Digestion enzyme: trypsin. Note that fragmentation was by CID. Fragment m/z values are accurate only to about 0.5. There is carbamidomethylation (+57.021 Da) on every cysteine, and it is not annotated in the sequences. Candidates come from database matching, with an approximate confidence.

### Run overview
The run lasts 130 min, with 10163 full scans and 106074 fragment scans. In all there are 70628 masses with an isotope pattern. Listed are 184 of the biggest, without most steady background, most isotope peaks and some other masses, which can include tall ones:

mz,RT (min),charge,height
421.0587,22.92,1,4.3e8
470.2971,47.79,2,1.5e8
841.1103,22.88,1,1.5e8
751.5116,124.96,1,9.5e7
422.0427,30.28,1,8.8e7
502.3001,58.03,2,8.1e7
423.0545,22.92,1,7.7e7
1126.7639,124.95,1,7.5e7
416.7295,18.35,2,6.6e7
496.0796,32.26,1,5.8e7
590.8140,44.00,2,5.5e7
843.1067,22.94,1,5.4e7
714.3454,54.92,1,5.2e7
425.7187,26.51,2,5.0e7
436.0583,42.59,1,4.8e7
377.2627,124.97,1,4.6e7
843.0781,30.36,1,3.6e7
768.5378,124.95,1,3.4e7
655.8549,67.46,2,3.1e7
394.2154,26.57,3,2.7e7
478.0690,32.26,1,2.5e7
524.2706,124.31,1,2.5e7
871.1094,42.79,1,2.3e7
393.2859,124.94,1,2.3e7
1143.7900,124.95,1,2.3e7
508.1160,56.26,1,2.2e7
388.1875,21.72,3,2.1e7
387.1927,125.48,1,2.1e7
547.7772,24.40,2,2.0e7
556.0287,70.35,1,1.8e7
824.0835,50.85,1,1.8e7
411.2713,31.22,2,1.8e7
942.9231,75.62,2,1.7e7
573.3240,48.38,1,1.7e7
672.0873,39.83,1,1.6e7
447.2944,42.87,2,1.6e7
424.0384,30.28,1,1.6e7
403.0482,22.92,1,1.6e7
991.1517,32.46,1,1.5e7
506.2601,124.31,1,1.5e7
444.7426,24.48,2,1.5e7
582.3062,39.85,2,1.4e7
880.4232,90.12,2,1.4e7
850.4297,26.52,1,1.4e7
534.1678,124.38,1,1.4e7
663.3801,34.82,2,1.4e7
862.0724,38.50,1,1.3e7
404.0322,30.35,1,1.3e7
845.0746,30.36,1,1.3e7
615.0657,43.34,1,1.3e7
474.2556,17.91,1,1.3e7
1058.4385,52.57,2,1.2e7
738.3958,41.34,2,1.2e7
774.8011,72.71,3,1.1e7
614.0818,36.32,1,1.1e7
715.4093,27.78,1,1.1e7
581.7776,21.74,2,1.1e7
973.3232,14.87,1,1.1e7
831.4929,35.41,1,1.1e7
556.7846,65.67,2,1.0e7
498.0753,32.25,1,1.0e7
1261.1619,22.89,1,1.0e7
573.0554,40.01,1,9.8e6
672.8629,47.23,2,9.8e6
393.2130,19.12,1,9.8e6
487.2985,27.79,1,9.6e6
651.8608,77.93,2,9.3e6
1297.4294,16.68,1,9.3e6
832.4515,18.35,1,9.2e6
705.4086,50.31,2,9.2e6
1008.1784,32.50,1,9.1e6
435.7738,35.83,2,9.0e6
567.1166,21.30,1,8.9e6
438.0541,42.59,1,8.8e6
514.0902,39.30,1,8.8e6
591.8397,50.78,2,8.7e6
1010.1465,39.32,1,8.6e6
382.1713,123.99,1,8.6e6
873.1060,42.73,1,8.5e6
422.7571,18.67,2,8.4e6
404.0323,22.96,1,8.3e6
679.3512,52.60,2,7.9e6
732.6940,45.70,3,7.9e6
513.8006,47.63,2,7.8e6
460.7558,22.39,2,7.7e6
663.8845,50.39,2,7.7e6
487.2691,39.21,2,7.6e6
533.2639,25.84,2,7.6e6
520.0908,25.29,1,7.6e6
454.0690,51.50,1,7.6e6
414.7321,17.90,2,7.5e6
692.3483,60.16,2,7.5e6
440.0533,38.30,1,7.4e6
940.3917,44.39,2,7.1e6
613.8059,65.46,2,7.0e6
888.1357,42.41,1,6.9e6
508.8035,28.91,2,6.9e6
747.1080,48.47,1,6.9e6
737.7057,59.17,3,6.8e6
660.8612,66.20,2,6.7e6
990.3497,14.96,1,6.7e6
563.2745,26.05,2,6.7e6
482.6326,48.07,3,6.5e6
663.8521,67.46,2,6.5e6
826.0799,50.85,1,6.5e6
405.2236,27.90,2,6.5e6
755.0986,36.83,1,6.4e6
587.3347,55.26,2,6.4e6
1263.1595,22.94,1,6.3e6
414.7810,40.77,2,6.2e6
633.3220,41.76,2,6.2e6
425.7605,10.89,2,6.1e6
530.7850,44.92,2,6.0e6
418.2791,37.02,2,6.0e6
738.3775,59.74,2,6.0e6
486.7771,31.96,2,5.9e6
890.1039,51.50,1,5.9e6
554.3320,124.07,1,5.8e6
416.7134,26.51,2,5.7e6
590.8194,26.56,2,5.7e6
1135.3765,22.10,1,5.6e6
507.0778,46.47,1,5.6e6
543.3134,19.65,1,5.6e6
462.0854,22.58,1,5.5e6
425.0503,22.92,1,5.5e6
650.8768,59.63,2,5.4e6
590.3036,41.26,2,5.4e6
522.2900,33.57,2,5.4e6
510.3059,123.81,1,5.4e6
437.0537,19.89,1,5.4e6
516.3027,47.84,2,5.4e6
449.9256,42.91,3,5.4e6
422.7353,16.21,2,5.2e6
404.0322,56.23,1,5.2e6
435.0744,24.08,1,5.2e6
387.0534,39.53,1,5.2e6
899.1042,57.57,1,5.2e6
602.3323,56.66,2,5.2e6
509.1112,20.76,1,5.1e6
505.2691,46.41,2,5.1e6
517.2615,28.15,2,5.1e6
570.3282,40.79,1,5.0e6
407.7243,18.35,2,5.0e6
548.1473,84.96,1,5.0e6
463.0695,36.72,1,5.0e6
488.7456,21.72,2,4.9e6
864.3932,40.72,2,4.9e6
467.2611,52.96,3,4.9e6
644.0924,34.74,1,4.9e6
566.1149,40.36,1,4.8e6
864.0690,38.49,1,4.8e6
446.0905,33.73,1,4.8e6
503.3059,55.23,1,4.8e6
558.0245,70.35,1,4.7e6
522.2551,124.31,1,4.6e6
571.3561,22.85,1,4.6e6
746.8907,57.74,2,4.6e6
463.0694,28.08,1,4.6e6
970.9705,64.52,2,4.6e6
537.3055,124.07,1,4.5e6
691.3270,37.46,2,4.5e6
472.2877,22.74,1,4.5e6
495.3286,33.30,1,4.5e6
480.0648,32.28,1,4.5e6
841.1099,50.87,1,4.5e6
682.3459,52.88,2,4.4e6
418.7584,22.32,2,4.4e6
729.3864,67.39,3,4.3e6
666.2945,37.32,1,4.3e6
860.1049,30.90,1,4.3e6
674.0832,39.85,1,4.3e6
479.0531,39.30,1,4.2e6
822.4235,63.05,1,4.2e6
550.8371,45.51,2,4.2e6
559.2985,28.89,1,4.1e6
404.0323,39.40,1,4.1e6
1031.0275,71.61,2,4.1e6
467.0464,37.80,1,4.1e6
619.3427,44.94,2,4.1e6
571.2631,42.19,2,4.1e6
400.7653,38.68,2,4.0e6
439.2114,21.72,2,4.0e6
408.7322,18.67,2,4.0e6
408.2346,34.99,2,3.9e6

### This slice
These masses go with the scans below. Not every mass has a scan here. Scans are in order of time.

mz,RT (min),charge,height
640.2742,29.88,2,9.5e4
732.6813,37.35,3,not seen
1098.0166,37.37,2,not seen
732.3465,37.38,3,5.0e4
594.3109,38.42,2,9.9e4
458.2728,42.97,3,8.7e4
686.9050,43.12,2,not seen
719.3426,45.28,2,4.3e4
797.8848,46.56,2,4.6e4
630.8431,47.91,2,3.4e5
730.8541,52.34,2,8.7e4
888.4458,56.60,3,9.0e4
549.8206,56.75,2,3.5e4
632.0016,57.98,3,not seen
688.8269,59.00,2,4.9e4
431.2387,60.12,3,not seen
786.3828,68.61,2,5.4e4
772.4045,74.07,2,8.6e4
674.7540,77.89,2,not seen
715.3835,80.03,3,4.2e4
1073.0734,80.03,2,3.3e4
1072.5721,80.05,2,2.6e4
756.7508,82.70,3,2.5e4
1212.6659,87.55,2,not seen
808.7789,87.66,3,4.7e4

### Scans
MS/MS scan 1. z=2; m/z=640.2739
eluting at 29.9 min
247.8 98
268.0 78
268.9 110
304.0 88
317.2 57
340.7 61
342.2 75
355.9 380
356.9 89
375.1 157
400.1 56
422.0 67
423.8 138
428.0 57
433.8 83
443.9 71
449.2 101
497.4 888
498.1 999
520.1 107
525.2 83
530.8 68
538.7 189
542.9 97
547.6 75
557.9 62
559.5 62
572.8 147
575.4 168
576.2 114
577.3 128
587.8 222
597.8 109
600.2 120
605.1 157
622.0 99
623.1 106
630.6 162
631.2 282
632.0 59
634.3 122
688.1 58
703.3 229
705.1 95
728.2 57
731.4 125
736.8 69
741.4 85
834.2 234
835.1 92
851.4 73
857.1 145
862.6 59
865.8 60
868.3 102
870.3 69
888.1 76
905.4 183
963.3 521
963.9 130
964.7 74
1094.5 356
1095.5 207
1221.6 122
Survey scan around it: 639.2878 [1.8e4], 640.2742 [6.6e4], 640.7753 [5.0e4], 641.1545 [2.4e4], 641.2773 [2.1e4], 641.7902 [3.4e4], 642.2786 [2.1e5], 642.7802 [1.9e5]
ID: NAMEMQAEAER [0.99]
Peak identities: 304.0 is y(2) | 317.2 is b(3) | 375.1 is y(3) | 575.4 is y(5) | 577.3 is b(5) | 631.2 is precursor-H2O++ | 688.1 is b(6)-NH3 | 703.3 is y(6) | 705.1 is b(6) | 834.2 is y(7) | 835.1 is y(7) 13C | 905.4 is b(8) | 963.3 is y(8) | 1094.5 is y(9) | 1095.5 is y(9) 13C

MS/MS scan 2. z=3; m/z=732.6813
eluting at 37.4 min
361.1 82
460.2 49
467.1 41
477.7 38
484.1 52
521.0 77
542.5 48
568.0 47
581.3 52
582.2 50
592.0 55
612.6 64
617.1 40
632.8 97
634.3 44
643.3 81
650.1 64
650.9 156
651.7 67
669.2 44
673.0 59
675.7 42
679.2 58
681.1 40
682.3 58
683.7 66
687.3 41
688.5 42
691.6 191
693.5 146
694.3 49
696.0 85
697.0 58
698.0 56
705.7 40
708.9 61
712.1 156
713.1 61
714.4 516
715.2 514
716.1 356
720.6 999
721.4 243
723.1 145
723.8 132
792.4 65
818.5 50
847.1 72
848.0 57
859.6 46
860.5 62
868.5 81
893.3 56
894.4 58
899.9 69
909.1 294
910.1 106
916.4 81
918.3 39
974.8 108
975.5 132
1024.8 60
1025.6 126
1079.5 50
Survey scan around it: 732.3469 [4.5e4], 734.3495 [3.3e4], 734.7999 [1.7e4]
ID: QVANATNDSAGDGTTCATVLTK at M+1 [0.85]; alternatively something else [0.15]
Peak identities: 361.1 is y(3) | 460.2 is y(4) | 691.6 is y(14)++ | 693.5 is b(15)-H2O++ | 792.4 is y(7) | 868.5 is b(18)++ | 893.3 is y(8) | 909.1 is b(19)-H2O++ | 974.8 is b(20)++ | 975.5 is y(20)-H2O++

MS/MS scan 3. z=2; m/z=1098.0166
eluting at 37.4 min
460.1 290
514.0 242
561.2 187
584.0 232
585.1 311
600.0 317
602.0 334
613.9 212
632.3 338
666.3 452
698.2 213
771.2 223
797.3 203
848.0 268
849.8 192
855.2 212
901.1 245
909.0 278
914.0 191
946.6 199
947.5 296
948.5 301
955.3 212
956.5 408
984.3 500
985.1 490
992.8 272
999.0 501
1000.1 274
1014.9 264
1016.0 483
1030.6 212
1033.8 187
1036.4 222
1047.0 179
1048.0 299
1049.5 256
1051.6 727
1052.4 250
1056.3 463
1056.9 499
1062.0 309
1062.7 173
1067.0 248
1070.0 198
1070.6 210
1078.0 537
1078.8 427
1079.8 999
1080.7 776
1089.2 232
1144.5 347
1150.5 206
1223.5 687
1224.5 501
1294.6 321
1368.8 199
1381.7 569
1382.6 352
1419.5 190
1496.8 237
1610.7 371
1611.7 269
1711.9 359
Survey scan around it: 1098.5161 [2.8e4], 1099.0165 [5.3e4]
ID: QVANATNDSAGDGTTCATVLTK [0.99]
Peak identities: 460.1 is y(4) | 561.2 is y(5) | 584.0 is y(11)++ | 585.1 is b(6) | 632.3 is y(6) | 797.3 is b(8)-NH3 | 955.3 is b(10)-NH3 | 984.3 is y(20)++ | 1051.6 is y(10) | 1052.4 is y(10) 13C | 1089.2 is precursor-H2O++ | 1144.5 is b(12) | 1223.5 is y(12) | 1224.5 is y(12) 13C | 1294.6 is y(13) | 1381.7 is y(14) | 1382.6 is y(14) 13C | 1496.8 is y(15) | 1610.7 is y(16) | 1611.7 is y(16) 13C | 1711.9 is y(17)

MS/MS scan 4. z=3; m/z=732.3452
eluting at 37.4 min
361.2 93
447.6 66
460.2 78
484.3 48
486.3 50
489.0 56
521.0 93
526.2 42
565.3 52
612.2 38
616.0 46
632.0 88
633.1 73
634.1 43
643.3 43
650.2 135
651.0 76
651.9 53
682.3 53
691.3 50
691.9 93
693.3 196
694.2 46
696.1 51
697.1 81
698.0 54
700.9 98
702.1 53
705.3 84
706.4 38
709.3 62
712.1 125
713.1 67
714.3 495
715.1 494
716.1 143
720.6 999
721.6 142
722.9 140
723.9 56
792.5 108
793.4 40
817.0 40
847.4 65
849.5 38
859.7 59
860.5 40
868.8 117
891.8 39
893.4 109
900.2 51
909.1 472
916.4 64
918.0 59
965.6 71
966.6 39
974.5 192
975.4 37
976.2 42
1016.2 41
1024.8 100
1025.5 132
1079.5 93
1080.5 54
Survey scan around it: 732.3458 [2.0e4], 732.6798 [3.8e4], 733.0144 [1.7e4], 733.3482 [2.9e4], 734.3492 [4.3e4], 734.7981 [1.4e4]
ID: QVANATNDSAGDGTTCATVLTK [0.90]
Peak identities: 361.2 is y(3) | 460.2 is y(4) | 484.3 is b(5) | 612.2 is y(12)++ | 691.3 is y(14)++ | 693.3 is b(15)-H2O++ | 792.5 is y(7) | 793.4 is y(7) 13C | 868.8 is b(18)++ | 893.4 is y(8) | 909.1 is b(19)-H2O++ | 918.0 is b(19)++ | 974.5 is b(20)++ | 1024.8 is b(21)++ or y(21)-H2O++

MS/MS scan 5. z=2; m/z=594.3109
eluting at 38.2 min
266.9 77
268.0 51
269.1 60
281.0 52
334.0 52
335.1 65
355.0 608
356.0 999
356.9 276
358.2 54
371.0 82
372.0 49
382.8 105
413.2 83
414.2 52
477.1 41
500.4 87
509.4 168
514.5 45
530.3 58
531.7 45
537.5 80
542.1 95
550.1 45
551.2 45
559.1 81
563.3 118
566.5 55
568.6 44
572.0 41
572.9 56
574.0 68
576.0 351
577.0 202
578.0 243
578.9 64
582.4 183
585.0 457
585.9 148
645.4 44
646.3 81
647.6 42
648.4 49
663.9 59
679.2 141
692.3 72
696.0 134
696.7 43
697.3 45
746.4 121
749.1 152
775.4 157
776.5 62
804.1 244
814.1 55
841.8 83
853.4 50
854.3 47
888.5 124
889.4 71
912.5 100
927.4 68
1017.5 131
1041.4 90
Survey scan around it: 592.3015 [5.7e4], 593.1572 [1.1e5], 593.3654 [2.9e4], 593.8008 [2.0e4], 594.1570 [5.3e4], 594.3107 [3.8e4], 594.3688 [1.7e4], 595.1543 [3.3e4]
ID: AVELEEQIEK [0.99]
Peak identities: 413.2 is b(4) | 500.4 is y(8)-H2O++ or y(4)-NH3 | 509.4 is y(8)++ | 585.0 is precursor-H2O++ | 646.3 is y(5) | 775.4 is y(6) | 776.5 is y(6) 13C | 888.5 is y(7) | 889.4 is y(7) 13C | 912.5 is b(8) | 1017.5 is y(8) | 1041.4 is b(9)

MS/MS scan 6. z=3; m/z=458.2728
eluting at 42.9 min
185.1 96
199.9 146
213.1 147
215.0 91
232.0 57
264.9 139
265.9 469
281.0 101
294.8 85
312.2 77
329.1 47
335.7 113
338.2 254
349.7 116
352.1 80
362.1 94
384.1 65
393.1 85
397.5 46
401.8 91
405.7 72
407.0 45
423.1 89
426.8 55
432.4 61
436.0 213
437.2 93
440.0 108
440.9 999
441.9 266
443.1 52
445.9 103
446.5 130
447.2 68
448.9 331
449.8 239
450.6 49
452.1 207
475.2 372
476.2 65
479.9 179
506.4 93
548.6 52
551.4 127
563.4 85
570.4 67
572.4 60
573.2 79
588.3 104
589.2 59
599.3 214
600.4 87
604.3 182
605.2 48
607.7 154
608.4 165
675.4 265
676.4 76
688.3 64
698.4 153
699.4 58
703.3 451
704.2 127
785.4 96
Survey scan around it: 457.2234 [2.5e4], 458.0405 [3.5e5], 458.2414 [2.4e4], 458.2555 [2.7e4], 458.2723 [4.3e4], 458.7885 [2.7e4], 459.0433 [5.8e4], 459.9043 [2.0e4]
ID: KVLEEVSILQSK [0.99]
Peak identities: 294.8 is y(5)++ | 338.2 is y(6)++ | 349.7 is b(6)++ | 362.1 is y(3) | 393.1 is b(7)++ | 440.9 is b(8)-H2O++ | 475.2 is y(4) | 476.2 is y(4) 13C | 506.4 is b(9)++ | 573.2 is y(10)++ | 588.3 is y(5) | 599.3 is b(5) | 600.4 is b(5) 13C | 675.4 is y(6) | 676.4 is y(6) 13C | 698.4 is b(6) | 699.4 is b(6) 13C | 785.4 is b(7)

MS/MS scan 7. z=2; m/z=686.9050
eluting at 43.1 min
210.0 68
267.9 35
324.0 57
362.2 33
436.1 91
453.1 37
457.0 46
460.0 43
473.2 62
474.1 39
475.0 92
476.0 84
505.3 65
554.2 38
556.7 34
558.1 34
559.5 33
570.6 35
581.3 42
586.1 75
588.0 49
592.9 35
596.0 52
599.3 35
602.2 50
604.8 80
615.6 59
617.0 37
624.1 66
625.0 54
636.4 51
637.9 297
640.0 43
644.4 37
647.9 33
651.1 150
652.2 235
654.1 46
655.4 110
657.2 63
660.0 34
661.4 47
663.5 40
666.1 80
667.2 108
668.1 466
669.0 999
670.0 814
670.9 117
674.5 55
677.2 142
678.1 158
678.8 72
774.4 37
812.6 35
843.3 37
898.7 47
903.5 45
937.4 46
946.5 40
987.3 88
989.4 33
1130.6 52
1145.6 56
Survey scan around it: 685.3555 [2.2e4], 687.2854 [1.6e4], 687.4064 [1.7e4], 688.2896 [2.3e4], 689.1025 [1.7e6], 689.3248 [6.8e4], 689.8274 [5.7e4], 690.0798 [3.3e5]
Same neutral mass as scan 6, in a different charge state and at about the same time. The peaks in common include that scan's b(5), y(3) and y(4).
ID: KVLEEVSILQSK [0.90]
Peak identities: 362.2 is y(3) | 475.0 is y(4) | 581.3 is b(5)-H2O | 599.3 is b(5) | 678.1 is precursor-H2O++ | 774.4 is y(7) | 903.5 is y(8) | 1145.6 is y(10)

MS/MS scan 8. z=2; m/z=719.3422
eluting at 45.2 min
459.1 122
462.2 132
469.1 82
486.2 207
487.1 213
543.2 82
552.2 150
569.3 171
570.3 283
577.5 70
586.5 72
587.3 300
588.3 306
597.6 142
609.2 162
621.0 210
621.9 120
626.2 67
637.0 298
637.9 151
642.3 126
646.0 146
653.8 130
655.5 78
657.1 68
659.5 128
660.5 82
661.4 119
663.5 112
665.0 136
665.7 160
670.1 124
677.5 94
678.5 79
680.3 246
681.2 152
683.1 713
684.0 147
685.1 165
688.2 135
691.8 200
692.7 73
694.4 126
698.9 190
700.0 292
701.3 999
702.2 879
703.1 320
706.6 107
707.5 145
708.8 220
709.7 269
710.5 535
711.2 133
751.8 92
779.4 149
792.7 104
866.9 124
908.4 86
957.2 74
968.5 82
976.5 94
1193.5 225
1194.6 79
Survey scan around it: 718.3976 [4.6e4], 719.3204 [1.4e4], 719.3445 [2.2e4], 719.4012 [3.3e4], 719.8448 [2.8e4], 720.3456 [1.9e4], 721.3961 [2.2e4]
ID: MLGNNEVAFESAR [0.99]
Peak identities: 462.2 is y(4) | 588.3 is y(11)-H2O++ | 609.2 is y(5) | 642.3 is b(6)-NH3 | 653.8 is y(12)++ | 680.3 is y(6) | 710.5 is precursor-H2O++ | 779.4 is y(7) | 908.4 is y(8) | 976.5 is b(9) | 1193.5 is y(11) | 1194.6 is y(11) 13C

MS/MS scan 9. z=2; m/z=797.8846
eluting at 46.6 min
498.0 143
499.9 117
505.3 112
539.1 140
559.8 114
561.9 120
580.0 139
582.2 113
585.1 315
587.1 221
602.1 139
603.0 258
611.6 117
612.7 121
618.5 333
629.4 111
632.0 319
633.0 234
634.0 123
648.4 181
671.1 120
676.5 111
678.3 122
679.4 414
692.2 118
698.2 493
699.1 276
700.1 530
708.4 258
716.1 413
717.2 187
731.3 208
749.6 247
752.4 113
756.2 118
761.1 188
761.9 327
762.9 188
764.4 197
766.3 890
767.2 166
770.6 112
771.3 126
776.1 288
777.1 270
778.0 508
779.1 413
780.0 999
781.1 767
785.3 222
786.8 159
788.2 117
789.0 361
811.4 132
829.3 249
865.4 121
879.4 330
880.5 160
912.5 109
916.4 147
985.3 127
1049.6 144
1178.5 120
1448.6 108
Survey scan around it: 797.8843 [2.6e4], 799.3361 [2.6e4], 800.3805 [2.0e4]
ID: EASEEGLISSSQMVK [0.99]
Peak identities: 505.3 is y(4) | 585.1 is b(6)-H2O | 603.0 is b(6) | 679.4 is y(6) | 766.3 is y(7) | 767.2 is y(7) 13C | 789.0 is precursor-H2O++ | 811.4 is b(8)-H2O | 829.3 is b(8) | 879.4 is y(8) | 880.5 is y(8) 13C | 916.4 is b(9) | 1049.6 is y(10) | 1178.5 is y(11) | 1448.6 is b(14)

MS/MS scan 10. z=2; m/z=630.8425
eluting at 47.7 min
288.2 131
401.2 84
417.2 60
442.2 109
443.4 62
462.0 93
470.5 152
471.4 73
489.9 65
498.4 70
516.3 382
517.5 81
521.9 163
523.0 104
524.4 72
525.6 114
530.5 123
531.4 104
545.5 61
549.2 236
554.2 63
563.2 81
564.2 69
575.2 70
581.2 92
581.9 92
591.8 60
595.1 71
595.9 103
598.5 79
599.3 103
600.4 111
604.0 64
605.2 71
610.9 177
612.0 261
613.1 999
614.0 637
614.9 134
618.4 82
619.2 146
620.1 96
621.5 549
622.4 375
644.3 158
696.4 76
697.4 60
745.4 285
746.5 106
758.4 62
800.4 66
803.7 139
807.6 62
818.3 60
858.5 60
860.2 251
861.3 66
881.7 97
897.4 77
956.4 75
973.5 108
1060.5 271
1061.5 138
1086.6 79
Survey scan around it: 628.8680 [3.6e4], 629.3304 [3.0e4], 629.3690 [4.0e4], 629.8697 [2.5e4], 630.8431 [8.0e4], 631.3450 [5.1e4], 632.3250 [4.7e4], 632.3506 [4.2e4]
ID: VTSDLTNEIIR [0.99]
Peak identities: 288.2 is y(2) or b(3) | 401.2 is y(3) | 498.4 is b(5)-H2O | 516.3 is b(5) | 517.5 is b(5) 13C | 530.5 is y(4) | 599.3 is b(6)-H2O | 621.5 is precursor-H2O++ | 644.3 is y(5) | 745.4 is y(6) | 746.5 is y(6) 13C | 858.5 is y(7) | 973.5 is y(8) or b(9) | 1060.5 is y(9) | 1061.5 is y(9) 13C | 1086.6 is b(10)

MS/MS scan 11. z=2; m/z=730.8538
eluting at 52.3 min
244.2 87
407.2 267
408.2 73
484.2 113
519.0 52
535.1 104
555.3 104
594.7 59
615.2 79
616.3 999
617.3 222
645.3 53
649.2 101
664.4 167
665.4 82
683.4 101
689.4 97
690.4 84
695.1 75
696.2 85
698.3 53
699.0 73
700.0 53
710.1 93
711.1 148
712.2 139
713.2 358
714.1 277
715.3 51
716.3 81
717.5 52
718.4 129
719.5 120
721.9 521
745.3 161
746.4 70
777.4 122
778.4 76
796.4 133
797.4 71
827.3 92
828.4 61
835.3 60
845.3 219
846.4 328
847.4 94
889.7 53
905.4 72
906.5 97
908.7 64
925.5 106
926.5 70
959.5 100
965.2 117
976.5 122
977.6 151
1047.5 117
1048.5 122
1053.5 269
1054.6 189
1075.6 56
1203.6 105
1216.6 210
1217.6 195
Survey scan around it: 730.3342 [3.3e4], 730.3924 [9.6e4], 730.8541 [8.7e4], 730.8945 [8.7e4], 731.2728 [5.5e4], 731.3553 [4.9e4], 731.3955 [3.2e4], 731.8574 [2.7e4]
ID: WAEDLTEPGSSLR [0.99]
Peak identities: 484.2 is b(4)-H2O | 615.2 is b(5) | 616.3 is y(6) | 617.3 is y(6) 13C | 698.3 is b(6)-H2O | 716.3 is b(6) | 721.9 is precursor-H2O++ | 745.3 is y(7) | 746.4 is y(7) 13C | 827.3 is b(7)-H2O | 845.3 is b(7) | 846.4 is y(8) | 847.4 is y(8) 13C | 959.5 is y(9) | 1203.6 is y(11)

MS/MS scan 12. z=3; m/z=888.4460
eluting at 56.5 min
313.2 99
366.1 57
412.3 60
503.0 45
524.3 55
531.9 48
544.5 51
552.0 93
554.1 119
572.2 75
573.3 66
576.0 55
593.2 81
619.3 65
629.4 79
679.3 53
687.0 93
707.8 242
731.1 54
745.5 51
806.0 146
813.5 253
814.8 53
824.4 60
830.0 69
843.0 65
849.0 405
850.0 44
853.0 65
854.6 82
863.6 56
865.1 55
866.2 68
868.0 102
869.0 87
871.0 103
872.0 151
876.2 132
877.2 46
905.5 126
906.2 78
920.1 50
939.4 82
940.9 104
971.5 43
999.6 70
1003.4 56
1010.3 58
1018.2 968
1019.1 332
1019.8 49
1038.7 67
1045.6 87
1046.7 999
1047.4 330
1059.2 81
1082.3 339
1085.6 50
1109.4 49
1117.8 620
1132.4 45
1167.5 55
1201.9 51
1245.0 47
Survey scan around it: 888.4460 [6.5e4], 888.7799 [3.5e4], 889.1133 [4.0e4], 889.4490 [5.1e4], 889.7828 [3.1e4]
ID: ASTAVAAGPGAIAPDAPAVHAPVM(ox)AYDR [0.90]
Peak identities: 313.2 is b(4)-H2O | 412.3 is b(5)-H2O | 524.3 is y(4) | 572.2 is b(7) | 629.4 is b(8) | 707.8 is y(13)++ | 813.5 is y(15)++ | 849.0 is y(16)++ | 854.6 is b(11) or b(20)-H2O++ | 863.6 is b(20)++ | 905.5 is y(17)++ | 940.9 is y(18)++ | 1018.2 is y(20)++ | 1038.7 is b(13) | 1046.7 is y(21)++ | 1082.3 is y(22)++ | 1117.8 is y(23)++

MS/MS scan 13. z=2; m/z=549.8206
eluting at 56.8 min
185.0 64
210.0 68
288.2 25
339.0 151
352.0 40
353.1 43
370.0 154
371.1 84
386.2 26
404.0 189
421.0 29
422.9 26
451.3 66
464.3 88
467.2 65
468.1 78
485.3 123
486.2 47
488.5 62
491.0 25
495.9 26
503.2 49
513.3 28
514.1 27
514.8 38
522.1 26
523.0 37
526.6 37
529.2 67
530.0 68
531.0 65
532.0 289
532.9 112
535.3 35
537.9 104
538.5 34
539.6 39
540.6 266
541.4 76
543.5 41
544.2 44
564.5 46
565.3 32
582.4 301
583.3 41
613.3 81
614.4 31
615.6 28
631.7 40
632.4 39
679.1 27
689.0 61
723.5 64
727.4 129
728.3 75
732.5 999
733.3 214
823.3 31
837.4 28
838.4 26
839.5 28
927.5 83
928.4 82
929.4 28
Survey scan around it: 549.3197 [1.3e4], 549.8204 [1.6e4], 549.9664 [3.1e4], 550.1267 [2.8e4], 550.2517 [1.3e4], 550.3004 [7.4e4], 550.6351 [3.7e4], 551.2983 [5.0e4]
ID: AVSINPLDLR at M+1 [0.99]
Peak identities: 288.2 is y(2) | 353.1 is b(4)-H2O | 386.2 is y(3)-NH3 | 464.3 is y(8)++ | 467.2 is b(5)-H2O | 485.3 is b(5) | 486.2 is b(5) 13C | 540.6 is precursor-H2O++ | 582.4 is b(6) | 583.3 is b(6) 13C | 613.3 is y(5) | 614.4 is y(5) 13C | 727.4 is y(6) | 728.3 is y(6) 13C | 927.5 is y(8)

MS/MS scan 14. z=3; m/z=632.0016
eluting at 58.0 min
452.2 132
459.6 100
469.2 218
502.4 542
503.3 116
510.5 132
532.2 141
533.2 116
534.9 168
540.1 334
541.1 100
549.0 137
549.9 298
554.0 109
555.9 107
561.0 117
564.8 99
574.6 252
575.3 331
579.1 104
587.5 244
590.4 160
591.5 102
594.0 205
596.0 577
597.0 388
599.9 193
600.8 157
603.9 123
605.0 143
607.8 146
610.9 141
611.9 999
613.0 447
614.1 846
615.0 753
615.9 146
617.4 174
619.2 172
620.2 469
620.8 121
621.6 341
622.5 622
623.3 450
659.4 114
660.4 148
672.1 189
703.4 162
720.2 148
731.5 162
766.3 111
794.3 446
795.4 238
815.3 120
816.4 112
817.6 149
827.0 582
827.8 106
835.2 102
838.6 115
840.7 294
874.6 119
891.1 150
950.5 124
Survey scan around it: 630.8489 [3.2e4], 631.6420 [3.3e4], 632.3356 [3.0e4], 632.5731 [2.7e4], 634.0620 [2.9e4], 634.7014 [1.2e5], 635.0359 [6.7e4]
ID: LQETLHDLQLQVEEAK [0.99]
Peak identities: 540.1 is b(9)++ | 575.3 is y(5) | 660.4 is b(11)++ | 703.4 is y(6) | 827.0 is y(14)++ | 874.6 is b(15)++ | 891.1 is y(15)++ | 950.5 is b(8)

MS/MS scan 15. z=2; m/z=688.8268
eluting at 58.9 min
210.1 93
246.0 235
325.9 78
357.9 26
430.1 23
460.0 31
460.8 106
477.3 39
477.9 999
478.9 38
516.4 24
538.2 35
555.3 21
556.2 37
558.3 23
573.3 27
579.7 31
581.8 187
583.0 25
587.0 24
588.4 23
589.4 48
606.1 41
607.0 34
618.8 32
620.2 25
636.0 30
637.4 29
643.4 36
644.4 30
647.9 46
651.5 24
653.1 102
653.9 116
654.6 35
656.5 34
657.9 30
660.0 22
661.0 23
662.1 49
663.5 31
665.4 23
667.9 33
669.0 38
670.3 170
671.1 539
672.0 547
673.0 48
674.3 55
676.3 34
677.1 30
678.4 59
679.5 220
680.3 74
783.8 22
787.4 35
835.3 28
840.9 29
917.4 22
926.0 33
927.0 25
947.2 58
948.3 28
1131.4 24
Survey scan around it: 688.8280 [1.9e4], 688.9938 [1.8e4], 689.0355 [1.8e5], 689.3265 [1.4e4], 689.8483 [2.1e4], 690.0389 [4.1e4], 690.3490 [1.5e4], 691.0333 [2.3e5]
ID: DVSQCLDEALAR [0.90]
Peak identities: 246.0 is y(2) | 581.8 is y(10)++ | 674.3 is y(6) | 679.5 is precursor-H2O++ | 787.4 is y(7) | 1131.4 is b(10)

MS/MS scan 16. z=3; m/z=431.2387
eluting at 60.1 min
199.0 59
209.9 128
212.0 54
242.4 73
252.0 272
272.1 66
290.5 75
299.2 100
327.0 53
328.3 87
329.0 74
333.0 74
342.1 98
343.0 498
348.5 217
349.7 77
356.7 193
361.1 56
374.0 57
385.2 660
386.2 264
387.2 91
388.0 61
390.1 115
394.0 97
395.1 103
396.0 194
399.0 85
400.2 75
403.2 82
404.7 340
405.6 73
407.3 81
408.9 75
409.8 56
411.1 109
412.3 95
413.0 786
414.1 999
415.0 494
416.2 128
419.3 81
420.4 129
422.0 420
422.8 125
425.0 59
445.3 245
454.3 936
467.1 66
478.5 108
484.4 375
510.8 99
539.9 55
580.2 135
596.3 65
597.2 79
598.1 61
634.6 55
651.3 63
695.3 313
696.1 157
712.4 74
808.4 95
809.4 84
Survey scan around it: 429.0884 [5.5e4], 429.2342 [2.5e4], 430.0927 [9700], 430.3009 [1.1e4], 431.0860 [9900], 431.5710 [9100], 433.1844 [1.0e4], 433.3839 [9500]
ID: HDDVIDLVIPR [0.99]
Peak identities: 272.1 is y(2) | 299.2 is y(5)++ | 356.7 is y(6)++ | 385.2 is y(3) | 404.7 is b(7)++ | 413.0 is y(7)++ | 445.3 is b(8)-H2O++ | 454.3 is b(8)++ | 467.1 is b(4) | 484.4 is y(4) | 510.8 is b(9)++ | 580.2 is b(5) | 597.2 is y(5) | 695.3 is b(6) | 696.1 is b(6) 13C | 712.4 is y(6) | 808.4 is b(7)

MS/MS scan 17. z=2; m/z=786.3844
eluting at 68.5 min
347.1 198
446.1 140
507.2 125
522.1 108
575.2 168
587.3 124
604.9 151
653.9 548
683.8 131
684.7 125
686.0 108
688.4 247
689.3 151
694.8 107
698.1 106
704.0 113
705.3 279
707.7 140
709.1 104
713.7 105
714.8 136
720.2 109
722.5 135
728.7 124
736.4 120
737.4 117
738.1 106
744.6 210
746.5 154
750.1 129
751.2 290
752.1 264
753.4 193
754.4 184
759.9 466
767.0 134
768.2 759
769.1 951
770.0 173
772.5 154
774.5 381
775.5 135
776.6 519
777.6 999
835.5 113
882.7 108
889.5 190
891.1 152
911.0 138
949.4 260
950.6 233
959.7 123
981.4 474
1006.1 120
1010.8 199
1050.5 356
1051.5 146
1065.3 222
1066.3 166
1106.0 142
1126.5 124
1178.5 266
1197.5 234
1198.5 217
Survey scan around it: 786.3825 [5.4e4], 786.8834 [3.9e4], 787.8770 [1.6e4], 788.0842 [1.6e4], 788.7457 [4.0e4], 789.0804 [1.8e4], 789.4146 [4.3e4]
ID: SGTEFTNFLEVAEK [0.99]
Peak identities: 347.1 is y(3) | 446.1 is y(4) | 522.1 is b(5) | 575.2 is y(5) | 688.4 is y(6) | 720.2 is b(7)-NH3 | 777.6 is precursor-H2O++ | 835.5 is y(7) | 949.4 is y(8) | 1050.5 is y(9) | 1051.5 is y(9) 13C | 1126.5 is b(10) | 1197.5 is y(10) | 1198.5 is y(10) 13C

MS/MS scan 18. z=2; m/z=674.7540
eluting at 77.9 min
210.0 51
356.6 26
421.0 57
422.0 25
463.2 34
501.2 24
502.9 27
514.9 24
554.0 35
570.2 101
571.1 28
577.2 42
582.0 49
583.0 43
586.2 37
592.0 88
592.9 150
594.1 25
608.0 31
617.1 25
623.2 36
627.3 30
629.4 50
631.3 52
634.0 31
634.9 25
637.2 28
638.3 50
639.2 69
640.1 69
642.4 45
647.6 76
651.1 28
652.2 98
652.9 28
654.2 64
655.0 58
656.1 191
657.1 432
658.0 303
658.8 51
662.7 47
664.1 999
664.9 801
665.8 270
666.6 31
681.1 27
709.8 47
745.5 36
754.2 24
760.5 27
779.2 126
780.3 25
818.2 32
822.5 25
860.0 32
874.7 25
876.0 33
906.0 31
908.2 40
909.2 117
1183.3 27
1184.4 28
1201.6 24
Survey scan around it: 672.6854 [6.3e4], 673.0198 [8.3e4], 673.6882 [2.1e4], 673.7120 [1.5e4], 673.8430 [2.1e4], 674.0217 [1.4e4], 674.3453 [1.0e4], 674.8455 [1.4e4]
ID: FDINCEPFCM(ox) [0.90]
Peak identities: 570.2 is y(4) | 571.1 is y(4) 13C | 779.2 is b(6) | 780.3 is b(6) 13C | 1184.4 is y(9)-NH3

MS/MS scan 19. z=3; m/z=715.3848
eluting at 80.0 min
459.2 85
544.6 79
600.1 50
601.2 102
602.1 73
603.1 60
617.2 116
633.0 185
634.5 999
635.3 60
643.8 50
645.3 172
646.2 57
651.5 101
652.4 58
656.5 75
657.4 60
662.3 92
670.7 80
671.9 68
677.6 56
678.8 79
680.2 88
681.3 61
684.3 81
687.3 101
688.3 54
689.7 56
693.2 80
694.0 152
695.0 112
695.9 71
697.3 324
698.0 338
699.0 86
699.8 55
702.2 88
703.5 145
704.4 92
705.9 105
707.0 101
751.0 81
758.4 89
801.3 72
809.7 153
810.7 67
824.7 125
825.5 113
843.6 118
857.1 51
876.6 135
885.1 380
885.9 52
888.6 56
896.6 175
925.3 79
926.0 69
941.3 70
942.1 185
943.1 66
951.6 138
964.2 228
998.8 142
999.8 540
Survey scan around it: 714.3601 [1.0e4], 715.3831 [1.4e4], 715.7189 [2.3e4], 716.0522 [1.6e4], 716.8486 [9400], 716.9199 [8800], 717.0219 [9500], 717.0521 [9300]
ID: VYLPAGIESGVDGQIWQLAK [0.90]
Peak identities: 459.2 is y(4) | 601.2 is b(6) or b(12)++ | 645.3 is y(5) | 646.2 is y(5) 13C | 651.5 is y(12)++ | 694.0 is b(14)++ | 758.4 is y(6) | 825.5 is b(8)-H2O | 843.6 is b(16)++ or b(8) | 885.1 is y(17)++ | 964.2 is b(18)++ | 999.8 is b(19)++

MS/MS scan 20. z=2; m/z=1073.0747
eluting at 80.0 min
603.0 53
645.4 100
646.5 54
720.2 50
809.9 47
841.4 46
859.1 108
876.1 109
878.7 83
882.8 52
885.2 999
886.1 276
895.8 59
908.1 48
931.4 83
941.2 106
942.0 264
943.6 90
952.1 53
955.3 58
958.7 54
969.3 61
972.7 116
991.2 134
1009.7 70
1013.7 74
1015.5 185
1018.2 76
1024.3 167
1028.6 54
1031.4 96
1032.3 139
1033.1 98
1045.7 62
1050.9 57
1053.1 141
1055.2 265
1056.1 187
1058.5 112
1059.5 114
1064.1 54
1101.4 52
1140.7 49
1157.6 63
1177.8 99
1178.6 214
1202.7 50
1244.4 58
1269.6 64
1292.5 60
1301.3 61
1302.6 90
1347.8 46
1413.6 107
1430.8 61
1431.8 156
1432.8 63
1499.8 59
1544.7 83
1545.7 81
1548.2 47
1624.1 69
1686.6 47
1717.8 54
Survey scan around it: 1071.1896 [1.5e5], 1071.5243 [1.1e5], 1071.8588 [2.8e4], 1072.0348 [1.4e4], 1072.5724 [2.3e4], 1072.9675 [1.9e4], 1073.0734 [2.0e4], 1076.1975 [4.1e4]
ID: VYLPAGIESGVDGQIWQLAK at M+1 [0.90]
Peak identities: 645.4 is y(5) | 646.5 is y(5) 13C | 876.1 is y(17)-H2O++ | 885.2 is y(17)++ | 943.6 is y(8) | 969.3 is b(10)-H2O | 1058.5 is y(9) | 1157.6 is y(10) | 1413.6 is y(13)-NH3 | 1430.8 is y(13) | 1499.8 is b(15)

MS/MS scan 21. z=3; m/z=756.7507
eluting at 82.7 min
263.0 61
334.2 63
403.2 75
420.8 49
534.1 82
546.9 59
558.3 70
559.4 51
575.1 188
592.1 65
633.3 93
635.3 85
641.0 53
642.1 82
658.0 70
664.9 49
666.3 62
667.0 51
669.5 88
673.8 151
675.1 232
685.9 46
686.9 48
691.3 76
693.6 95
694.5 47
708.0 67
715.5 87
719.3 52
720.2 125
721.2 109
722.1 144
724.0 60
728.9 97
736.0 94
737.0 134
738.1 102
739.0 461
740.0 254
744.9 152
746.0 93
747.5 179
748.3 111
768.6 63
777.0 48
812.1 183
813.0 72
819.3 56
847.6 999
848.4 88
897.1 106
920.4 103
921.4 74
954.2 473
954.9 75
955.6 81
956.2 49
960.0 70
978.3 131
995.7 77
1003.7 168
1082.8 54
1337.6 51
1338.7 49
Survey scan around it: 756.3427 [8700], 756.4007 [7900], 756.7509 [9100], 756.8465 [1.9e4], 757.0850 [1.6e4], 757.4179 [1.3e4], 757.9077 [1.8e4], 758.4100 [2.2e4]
ID: DFVNVASPLGVTHFLILSNPK [0.99]
Peak identities: 263.0 is b(2) | 334.2 is a(3) | 575.1 is b(5) | 635.3 is y(11)++ | 669.5 is b(13)++ or y(19)+++ | 715.5 is b(7)-H2O | 720.2 is y(13)++ | 768.6 is y(14)++ | 812.1 is y(15)++ | 847.6 is y(16)++ | 897.1 is y(17)++ | 954.2 is y(18)++ | 956.2 is b(18)++ | 1003.7 is y(19)++ | 1337.6 is b(13) | 1338.7 is b(13) 13C

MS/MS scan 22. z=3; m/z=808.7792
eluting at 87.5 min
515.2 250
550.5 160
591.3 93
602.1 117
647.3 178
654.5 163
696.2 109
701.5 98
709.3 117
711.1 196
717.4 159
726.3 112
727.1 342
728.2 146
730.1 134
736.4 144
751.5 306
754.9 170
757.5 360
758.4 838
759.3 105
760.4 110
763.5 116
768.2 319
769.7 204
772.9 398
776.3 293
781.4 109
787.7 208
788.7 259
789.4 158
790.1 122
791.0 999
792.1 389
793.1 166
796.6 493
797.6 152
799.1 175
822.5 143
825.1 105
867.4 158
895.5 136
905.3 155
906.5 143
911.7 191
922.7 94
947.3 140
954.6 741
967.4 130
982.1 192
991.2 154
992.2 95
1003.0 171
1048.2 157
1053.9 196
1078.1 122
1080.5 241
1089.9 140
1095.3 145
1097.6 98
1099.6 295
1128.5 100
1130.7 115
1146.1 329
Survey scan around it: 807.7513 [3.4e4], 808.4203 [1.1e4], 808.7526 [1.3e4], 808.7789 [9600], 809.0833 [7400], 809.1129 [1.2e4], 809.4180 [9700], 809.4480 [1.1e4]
ID: GDGTLAPVAIELSTPLLEGGLTTAK [0.90]
Peak identities: 515.2 is b(6) | 647.3 is y(7) | 768.2 is b(16)++ | 776.3 is y(8) | 825.1 is b(17)++ | 895.5 is b(10) | 991.2 is y(20)++ | 1003.0 is b(21)++ | 1099.6 is y(11)

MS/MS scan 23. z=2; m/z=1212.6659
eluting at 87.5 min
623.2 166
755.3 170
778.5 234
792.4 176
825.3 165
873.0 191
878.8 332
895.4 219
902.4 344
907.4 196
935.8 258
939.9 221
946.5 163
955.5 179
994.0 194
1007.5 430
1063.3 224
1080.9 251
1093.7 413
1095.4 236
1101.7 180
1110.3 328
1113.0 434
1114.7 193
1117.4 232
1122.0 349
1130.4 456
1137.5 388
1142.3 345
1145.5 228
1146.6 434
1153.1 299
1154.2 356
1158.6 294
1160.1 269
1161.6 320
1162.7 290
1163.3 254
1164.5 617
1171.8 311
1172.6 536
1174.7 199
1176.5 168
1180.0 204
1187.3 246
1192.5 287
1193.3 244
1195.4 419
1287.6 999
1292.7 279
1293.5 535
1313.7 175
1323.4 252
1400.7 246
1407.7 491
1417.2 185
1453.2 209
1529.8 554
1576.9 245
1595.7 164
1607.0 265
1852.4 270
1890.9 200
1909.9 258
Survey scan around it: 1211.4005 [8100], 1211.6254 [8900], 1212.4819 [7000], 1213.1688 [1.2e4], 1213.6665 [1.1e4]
ID: GDGTLAPVAIELSTPLLEGGLTTAK [0.60]; alternatively something else [0.40]
Peak identities: 895.4 is b(10) | 955.5 is y(19)++ | 1137.5 is b(12) | 1287.6 is y(13) | 1400.7 is y(14) | 1529.8 is y(15) | 1909.9 is y(19)

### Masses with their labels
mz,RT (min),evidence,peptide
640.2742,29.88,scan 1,NAMEMQAEAER
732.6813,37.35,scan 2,QVANATNDSAGDGTTCATVLTK at M+1
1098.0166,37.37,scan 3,QVANATNDSAGDGTTCATVLTK
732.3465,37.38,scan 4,QVANATNDSAGDGTTCATVLTK
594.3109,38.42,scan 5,AVELEEQIEK
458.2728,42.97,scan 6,KVLEEVSILQSK
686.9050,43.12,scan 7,KVLEEVSILQSK
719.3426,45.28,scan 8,MLGNNEVAFESAR
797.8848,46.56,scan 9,EASEEGLISSSQMVK
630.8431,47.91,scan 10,VTSDLTNEIIR
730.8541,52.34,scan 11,WAEDLTEPGSSLR
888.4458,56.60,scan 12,ASTAVAAGPGAIAPDAPAVHAPVM(ox)AYDR
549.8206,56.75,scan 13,AVSINPLDLR at M+1
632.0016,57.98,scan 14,LQETLHDLQLQVEEAK
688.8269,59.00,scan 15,DVSQCLDEALAR
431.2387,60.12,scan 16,HDDVIDLVIPR
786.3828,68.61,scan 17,SGTEFTNFLEVAEK
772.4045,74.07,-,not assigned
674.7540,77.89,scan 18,FDINCEPFCM(ox)
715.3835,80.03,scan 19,VYLPAGIESGVDGQIWQLAK
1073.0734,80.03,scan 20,VYLPAGIESGVDGQIWQLAK at M+1
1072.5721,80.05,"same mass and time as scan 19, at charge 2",VYLPAGIESGVDGQIWQLAK
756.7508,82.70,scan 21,DFVNVASPLGVTHFLILSNPK
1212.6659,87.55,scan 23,GDGTLAPVAIELSTPLLEGGLTTAK (uncertain)
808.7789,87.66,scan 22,GDGTLAPVAIELSTPLLEGGLTTAK